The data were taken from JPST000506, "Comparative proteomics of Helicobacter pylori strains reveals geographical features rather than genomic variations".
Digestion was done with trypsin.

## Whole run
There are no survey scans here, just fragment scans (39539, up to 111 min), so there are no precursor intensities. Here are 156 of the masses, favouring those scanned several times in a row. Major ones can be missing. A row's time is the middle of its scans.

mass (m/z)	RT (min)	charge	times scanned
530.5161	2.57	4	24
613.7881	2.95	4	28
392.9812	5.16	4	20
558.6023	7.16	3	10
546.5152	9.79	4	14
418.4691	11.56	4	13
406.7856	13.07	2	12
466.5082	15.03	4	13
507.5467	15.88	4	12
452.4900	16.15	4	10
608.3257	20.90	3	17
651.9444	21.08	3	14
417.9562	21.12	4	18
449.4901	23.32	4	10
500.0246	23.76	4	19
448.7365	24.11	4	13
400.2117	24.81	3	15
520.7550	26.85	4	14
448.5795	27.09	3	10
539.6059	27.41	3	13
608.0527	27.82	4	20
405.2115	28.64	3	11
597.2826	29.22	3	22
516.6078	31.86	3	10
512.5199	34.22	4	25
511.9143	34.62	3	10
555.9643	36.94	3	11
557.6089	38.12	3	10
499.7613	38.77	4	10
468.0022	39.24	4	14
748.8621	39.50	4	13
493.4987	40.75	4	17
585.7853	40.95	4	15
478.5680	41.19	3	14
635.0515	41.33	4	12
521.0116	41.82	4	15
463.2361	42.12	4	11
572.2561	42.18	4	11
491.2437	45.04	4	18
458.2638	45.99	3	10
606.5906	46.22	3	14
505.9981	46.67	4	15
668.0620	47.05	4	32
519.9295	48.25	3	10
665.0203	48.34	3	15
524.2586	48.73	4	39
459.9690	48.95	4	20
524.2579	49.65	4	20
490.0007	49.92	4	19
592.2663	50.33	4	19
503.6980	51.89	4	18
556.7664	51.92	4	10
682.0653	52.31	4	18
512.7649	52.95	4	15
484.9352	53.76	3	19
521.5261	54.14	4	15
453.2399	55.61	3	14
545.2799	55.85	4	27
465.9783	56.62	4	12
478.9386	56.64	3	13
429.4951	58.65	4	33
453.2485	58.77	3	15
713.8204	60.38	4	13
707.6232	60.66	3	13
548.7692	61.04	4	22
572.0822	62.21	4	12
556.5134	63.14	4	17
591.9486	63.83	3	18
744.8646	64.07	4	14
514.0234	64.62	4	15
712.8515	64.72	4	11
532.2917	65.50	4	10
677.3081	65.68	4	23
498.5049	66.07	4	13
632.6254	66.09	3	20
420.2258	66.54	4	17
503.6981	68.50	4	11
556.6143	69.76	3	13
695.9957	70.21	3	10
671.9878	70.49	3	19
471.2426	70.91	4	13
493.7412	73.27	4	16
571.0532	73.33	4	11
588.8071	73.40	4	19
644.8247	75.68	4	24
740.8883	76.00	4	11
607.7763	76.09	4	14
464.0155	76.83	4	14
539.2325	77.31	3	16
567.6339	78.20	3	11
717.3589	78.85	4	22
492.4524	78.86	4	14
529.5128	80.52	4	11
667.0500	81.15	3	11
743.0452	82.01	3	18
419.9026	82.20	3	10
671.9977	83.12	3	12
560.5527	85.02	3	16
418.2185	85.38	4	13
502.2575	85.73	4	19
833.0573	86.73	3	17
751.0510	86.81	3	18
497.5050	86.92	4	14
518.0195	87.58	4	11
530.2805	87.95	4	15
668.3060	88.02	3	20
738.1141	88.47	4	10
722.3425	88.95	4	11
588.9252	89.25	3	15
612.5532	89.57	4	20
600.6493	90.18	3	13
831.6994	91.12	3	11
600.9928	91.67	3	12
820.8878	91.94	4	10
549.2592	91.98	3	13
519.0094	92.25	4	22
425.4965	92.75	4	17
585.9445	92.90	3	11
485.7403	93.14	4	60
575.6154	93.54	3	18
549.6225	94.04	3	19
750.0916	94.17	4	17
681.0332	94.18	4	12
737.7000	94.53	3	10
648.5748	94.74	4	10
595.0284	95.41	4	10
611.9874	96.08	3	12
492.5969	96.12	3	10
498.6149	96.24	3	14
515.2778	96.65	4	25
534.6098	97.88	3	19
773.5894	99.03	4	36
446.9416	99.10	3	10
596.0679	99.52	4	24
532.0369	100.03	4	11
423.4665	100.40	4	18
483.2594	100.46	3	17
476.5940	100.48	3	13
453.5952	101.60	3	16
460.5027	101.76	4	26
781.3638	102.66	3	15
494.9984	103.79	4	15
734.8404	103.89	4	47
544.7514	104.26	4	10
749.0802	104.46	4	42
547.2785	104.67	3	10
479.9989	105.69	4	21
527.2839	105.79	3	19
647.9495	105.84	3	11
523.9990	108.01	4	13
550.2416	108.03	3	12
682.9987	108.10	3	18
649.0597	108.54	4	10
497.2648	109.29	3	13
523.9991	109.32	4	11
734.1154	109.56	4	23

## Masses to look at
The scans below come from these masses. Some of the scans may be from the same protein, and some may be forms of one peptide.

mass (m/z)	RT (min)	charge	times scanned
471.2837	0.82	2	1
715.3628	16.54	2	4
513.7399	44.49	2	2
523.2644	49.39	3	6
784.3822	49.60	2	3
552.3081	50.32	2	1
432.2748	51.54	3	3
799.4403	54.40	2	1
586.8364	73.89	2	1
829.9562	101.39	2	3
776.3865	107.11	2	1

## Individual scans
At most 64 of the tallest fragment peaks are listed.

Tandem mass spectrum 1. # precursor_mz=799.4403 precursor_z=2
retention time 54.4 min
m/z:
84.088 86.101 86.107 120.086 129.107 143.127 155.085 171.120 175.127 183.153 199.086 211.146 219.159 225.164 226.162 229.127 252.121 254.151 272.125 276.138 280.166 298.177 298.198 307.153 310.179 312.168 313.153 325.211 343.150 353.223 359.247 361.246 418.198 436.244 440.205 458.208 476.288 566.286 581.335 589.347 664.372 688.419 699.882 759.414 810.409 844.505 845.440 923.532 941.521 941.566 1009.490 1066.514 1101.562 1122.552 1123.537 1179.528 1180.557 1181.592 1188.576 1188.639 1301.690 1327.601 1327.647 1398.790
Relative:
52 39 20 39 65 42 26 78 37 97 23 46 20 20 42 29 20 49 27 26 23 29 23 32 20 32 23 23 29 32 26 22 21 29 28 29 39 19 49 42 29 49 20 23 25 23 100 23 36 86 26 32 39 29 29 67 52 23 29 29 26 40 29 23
Call: KAPLSC[+57.0215]PGVVLDTLK (confident)
From: Oxidoreductase (AA973_04290, A0A1A9HB94)
Fragment assignments:
- b3-NH3, 280.166
- y3, 361.246
- y4, 476.288
- y5, 589.347
- y6, 688.419
- y13²⁺, 699.882
- y8, 844.505
- y9-H2O, 923.532
- y9, 941.566
- y10, 1101.562
- y11, 1188.639
- y12, 1301.690
- y13, 1398.790

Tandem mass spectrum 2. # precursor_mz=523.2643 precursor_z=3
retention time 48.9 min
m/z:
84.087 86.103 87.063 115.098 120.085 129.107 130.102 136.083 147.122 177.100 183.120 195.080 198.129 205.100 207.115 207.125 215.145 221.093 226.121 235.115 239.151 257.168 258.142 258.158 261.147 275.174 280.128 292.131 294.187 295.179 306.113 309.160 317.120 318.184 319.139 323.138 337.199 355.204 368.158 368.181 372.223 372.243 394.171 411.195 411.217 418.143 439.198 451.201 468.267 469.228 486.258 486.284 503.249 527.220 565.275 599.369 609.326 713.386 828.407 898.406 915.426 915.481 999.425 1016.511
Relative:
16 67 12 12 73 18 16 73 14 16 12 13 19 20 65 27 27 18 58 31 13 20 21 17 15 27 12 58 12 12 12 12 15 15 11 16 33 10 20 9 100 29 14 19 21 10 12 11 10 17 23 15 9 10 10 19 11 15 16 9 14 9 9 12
Call: AYGFITSDNLNPQK (confident)
From: Probable L-asparaginase (ECC12_03450, A0A438PV41)
Fragment assignments:
- a2, 207.115
- b2, 235.115
- y2-NH3, 258.142
- y2, 275.174
- b3, 292.131
- int(GFI), 318.184
- y3-NH3, 355.204
- int(YGF), 368.158
- y3, 372.223
- b4, 439.198
- y4-NH3, 469.228
- y4, 486.258
- y10²⁺, 565.275
- y5, 599.369
- y6, 713.386
- y7, 828.407
- y8-NH3, 898.406
- y8, 915.426
- y9, 1016.511

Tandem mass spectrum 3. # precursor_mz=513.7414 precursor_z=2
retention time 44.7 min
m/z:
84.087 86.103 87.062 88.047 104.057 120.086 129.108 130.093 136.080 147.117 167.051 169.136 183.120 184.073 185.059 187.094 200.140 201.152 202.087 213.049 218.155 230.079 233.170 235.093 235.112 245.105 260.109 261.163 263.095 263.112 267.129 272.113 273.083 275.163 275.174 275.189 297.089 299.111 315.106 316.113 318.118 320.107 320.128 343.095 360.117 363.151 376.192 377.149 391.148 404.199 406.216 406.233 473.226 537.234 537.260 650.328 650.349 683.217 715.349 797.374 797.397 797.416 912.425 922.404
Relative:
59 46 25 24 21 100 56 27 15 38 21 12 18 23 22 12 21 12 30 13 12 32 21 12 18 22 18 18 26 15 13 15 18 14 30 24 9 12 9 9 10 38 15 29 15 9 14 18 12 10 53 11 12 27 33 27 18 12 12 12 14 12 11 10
Call: NDFLMMGAK (confident)
From: Oxidoreductase (AA973_04290, A0A1A9HB94)
Fragment assignments:
- y1, 147.117
- y2-H2O, 200.140
- a2, 202.087
- b2-NH3, 213.049
- y2, 218.155
- b2, 230.079
- int(MGA), 260.109
- y3, 275.174
- int(MMG), 320.107
- b3-NH3, 360.117
- int(DFL), 376.192
- b3, 377.149
- int(MMGA), 391.148
- y4, 406.216
- b4-NH3, 473.226
- y5, 537.260
- y6, 650.328
- y7, 797.397
- y8, 912.425

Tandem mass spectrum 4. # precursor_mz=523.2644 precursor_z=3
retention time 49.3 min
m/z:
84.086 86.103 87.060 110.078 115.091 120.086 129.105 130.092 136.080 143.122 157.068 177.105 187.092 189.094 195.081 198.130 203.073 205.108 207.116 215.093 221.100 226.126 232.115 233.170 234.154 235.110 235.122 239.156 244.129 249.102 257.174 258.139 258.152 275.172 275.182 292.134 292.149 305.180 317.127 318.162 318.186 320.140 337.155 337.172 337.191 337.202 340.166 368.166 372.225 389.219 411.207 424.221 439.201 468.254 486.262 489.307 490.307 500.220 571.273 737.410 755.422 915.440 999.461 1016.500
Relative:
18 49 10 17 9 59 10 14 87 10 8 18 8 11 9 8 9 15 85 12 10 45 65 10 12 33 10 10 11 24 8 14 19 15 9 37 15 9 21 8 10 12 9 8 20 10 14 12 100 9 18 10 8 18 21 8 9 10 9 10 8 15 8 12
Same precursor as scan 2 and at about the same time. Shared peaks include scan 2's b2, b3, b4, y2, y3, y4, y8 and y9.
Call: AYGFITSDNLNPQK (confident)
From: Probable L-asparaginase (ECC12_03450, A0A438PV41)
Fragment assignments:
- y1-H2O, 129.105
- a2, 207.116
- b2, 235.110
- y4-NH3²⁺, 235.122
- y2-NH3, 258.139
- y2, 275.172
- b3, 292.134
- int(GFI), 318.186
- int(NPQ), 340.166
- int(YGF), 368.166
- y3, 372.225
- a4, 411.207
- b4, 439.201
- y4-H2O, 468.254
- y4, 486.262
- y8, 915.440
- y9-NH3, 999.461
- y9, 1016.500

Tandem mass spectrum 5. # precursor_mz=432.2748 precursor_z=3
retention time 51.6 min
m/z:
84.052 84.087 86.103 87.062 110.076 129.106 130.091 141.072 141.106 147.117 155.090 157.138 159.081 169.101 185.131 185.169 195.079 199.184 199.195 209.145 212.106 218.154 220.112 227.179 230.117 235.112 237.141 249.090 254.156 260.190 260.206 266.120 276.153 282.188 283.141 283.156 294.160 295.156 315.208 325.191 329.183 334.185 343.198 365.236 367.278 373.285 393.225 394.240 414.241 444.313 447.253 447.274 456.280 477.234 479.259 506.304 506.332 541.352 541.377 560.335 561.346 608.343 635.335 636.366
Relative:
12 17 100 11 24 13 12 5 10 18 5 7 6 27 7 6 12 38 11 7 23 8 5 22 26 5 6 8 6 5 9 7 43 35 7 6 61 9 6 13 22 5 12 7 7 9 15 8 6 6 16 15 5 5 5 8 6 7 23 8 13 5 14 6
Call: IILATGANPALIK (confident)
From: a variant or close relative of Oxidoreductase (AA973_04290, A0A1A9HB94)
Fragment assignments:
- y1-H2O, 129.106
- y1-NH3, 130.091
- y1, 147.117
- a2, 199.184
- b2, 227.179
- y2, 260.190
- y3, 373.285
- y4, 444.313
- y5, 541.377

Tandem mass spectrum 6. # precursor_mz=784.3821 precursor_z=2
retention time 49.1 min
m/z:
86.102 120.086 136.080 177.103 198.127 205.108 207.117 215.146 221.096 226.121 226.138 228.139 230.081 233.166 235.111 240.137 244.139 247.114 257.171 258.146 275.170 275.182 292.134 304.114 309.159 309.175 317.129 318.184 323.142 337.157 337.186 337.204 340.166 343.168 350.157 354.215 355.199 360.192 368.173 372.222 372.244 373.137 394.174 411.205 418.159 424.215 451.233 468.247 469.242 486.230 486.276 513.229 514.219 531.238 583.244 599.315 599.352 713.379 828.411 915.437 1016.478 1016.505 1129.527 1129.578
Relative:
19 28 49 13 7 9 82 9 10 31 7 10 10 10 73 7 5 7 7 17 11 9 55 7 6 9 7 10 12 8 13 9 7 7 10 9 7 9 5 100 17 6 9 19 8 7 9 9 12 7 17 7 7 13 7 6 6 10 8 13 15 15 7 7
The same neutral mass as scan 2, at another charge and at about the same time. The peaks in common include scan 2's b2, b3, y2, y3, y6, y7, y8 and y9.
Call: AYGFITSDNLNPQK (confident)
From: Probable L-asparaginase (ECC12_03450, A0A438PV41)
Fragment assignments:
- int(PQ-CO), 198.127
- a2, 207.117
- int(PQ), 226.121
- b2, 235.111
- y2-NH3, 258.146
- y2, 275.170
- b3, 292.134
- int(TSD), 304.114
- int(GFI), 318.184
- int(NPQ), 340.166
- y3-H2O, 354.215
- y3-NH3, 355.199
- y3, 372.222
- int(TSDN), 418.159
- y4-H2O, 468.247
- y4-NH3, 469.242
- y4, 486.276
- y5, 599.352
- y6, 713.379
- y7, 828.411
- y8, 915.437
- y9, 1016.505
- y10, 1129.578

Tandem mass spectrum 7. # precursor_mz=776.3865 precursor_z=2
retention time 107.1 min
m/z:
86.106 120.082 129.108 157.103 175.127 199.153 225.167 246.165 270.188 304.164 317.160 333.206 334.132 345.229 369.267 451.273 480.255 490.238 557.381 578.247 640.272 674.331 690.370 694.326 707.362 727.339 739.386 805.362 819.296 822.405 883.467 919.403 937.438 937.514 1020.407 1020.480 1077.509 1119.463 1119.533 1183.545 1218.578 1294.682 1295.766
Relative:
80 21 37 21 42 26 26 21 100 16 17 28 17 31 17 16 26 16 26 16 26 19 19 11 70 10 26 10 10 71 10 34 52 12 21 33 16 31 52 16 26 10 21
Call: GVLVVM[+15.9949]DDNIFSAR (confident)
From: Probable L-asparaginase (ECC12_03450, A0A438PV41)
Fragment assignments:
- imm. F, 120.082
- b2, 157.103
- y2, 246.165
- b3, 270.188
- y4, 480.255
- int(DNIF), 490.238
- y6-NH3, 690.370
- y6, 707.362
- y13-NH3²⁺, 739.386
- y7-NH3, 805.362
- y7, 822.405
- y8-H2O, 919.403
- y8, 937.438
- y9-CH4SO, 1020.480
- y10-CH4SO, 1119.533
- y10, 1183.545

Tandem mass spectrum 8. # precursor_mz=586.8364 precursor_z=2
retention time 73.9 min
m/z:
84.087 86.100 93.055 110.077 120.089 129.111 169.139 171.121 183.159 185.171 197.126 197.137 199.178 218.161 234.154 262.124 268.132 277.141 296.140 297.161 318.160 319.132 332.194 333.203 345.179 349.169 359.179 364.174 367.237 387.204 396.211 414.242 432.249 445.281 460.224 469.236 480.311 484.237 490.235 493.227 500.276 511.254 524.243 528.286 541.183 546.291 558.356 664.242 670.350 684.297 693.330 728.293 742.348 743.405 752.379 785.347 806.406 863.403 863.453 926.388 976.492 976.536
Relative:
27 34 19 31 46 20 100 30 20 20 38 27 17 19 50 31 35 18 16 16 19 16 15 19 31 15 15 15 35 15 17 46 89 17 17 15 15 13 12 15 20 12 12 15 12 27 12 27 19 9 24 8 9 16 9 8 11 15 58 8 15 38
Call: PVIGLFNPTSK (confident)
From: Uracil-DNA glycosylase (HGK51_03190, A0ABD7CF24)
Fragment assignments:
- a2, 169.139
- b2, 197.126
- y2, 234.154
- y3-NH3, 318.160
- b4, 367.237
- y4-H2O, 414.242
- y4, 432.249
- b5, 480.311
- y5-H2O, 528.286
- y5, 546.291
- y6, 693.330
- y7, 806.406
- y8, 863.453
- y9, 976.536

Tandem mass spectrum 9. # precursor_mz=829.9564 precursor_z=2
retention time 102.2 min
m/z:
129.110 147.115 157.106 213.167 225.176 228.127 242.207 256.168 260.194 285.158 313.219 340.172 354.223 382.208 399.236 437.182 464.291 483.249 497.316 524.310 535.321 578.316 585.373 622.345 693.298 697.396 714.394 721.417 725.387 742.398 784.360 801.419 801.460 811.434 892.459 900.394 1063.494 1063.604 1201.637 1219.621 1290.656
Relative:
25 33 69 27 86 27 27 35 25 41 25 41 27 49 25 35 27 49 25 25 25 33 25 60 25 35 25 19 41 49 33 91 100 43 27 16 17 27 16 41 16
Call: GVVIAGVGNGNVSAGFLK (confident)
From: Probable L-asparaginase (ECC12_03450, A0A438PV41)
Fragment assignments:
- y1, 147.115
- b3, 256.168
- y2, 260.194
- int(AGVG), 285.158
- y4, 464.291
- b6, 497.316
- y5, 535.321
- y6, 622.345
- y7, 721.417
- y17²⁺, 801.460
- y9, 892.459
- y13-H2O, 1201.637
- y13, 1219.621
- y14, 1290.656

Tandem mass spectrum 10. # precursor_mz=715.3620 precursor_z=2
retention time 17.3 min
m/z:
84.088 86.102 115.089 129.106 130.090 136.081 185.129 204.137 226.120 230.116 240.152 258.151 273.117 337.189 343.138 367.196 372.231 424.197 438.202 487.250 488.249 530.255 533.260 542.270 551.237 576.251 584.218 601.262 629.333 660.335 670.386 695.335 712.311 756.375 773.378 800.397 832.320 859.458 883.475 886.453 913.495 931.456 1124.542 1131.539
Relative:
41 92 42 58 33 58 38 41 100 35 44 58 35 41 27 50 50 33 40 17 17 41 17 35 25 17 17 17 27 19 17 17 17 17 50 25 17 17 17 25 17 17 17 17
Call: ALNSGTIGSVYYGK (confident)
From: a variant or close relative of Probable L-asparaginase (ECC12_03450, A0A438PV41)
Fragment assignments:
- y1-NH3, 130.090
- b2, 185.129
- y2, 204.137
- y3, 367.196
- y4, 530.255
- y5, 629.333
- y7-NH3, 756.375
- y7, 773.378
- b10-NH3, 883.475
- y8, 886.453
- y11, 1131.539

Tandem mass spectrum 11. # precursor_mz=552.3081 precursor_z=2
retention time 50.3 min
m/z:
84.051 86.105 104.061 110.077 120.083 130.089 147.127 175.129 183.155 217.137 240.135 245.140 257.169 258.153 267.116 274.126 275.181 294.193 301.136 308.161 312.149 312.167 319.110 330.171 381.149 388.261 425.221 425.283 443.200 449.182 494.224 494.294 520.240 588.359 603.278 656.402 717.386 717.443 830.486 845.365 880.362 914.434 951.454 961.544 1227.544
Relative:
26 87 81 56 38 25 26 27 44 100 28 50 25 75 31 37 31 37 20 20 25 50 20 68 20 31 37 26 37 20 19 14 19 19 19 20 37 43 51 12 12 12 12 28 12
Call: AAMLESIIQK (confident)
From: Uracil-DNA glycosylase (HGK51_03190, A0ABD7CF24)
Fragment assignments:
- y1-NH3, 130.089
- y2-NH3, 258.153
- b3, 274.126
- y2, 275.181
- int(LES), 330.171
- y3, 388.261
- y5, 588.359
- b6, 603.278
- y6, 717.386
- y7, 830.486
- y8, 961.544

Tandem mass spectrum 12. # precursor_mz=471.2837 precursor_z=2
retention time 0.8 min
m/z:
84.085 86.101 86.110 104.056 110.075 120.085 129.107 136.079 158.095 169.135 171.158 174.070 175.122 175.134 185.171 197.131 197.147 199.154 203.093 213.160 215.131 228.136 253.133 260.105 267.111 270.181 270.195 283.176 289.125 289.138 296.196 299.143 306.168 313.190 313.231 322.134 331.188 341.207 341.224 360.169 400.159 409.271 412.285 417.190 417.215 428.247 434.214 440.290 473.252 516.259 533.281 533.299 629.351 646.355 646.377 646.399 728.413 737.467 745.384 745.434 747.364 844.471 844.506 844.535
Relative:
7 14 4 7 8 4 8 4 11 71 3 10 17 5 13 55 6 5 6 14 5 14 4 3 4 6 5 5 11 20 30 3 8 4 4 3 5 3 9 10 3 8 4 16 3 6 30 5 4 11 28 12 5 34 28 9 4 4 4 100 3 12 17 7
Call: PVVLVGAMR (confident)
From: Probable L-asparaginase (ECC12_03450, A0A438PV41)
Fragment assignments:
- y1-NH3, 158.095
- a2, 169.135
- y1, 175.122
- b2, 197.131
- int(VL), 213.160
- int(VGA), 228.136
- int(GAM), 260.105
- int(LVG), 270.181
- y2-NH3, 289.138
- b3, 296.196
- y2, 306.168
- y3-NH3, 360.169
- b4, 409.271
- y4-NH3, 417.190
- y4, 434.214
- y5-NH3, 516.259
- y5, 533.281
- y6-NH3, 629.351
- y6, 646.377
- y7-NH3, 728.413
- y7, 745.434
- y8, 844.506

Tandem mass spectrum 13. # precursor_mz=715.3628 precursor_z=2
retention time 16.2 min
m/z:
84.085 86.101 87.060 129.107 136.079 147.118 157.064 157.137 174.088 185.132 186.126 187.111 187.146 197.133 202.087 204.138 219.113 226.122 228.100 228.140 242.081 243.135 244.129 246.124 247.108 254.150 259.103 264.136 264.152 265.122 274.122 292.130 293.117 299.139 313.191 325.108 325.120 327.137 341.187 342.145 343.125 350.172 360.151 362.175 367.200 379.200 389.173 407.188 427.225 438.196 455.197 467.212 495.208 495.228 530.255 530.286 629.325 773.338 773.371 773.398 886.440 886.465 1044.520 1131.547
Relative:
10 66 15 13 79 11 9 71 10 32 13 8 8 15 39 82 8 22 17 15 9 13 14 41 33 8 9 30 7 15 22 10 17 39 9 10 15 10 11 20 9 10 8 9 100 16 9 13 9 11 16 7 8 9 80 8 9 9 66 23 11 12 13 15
The same precursor as scan 10. Shared peaks include that scan's b2, y2, y3, y4, y5, y7, y8 and y11.
Call: ALNSGTIGSVYYGK (confident)
From: a variant or close relative of Probable L-asparaginase (ECC12_03450, A0A438PV41)
Fragment assignments:
- y1, 147.118
- a2, 157.137
- b2, 185.132
- y2-H2O, 186.126
- y2-NH3, 187.111
- y2, 204.138
- int(GSV-H2O), 226.122
- int(GSV), 244.129
- int(NSG), 259.103
- y3-NH3, 350.172
- int(NSGT), 360.151
- y3, 367.200
- int(GSVY), 407.188
- y4, 530.255
- y5, 629.325
- y7, 773.371
- y8, 886.465
- y10, 1044.520
- y11, 1131.547

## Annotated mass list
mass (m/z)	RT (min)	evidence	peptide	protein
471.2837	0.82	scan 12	PVVLVGAMR	Probable L-asparaginase (A0A438PV41)
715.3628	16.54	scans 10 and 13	ALNSGTIGSVYYGK	a variant or close relative of Probable L-asparaginase (A0A438PV41)
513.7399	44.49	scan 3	NDFLMMGAK	Oxidoreductase (A0A1A9HB94)
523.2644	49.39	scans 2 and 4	AYGFITSDNLNPQK	Probable L-asparaginase (A0A438PV41)
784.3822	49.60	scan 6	AYGFITSDNLNPQK	Probable L-asparaginase (A0A438PV41)
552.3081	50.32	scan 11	AAMLESIIQK	Uracil-DNA glycosylase (A0ABD7CF24)
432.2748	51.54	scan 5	IILATGANPALIK	a variant or close relative of Oxidoreductase (A0A1A9HB94)
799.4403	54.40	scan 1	KAPLSC[+57.0215]PGVVLDTLK	Oxidoreductase (A0A1A9HB94)
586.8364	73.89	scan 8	PVIGLFNPTSK	Uracil-DNA glycosylase (A0ABD7CF24)
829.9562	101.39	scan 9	GVVIAGVGNGNVSAGFLK	Probable L-asparaginase (A0A438PV41)
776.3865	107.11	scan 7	GVLVVM[+15.9949]DDNIFSAR	Probable L-asparaginase (A0A438PV41)

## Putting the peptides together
- Scans 1, 3 and 5: 3 peptides of Oxidoreductase (AA973_04290, A0A1A9HB94) or of its close relatives.
- Scans 2, 4, 6, 7, 9, 10, 12 and 13: 5 peptides of Probable L-asparaginase (ECC12_03450, A0A438PV41) or of its close relatives.
- Scans 8 and 11: 2 peptides of Uracil-DNA glycosylase (HGK51_03190, A0ABD7CF24). These scans cover residues 44-54 and 76-85 of its 196 residues.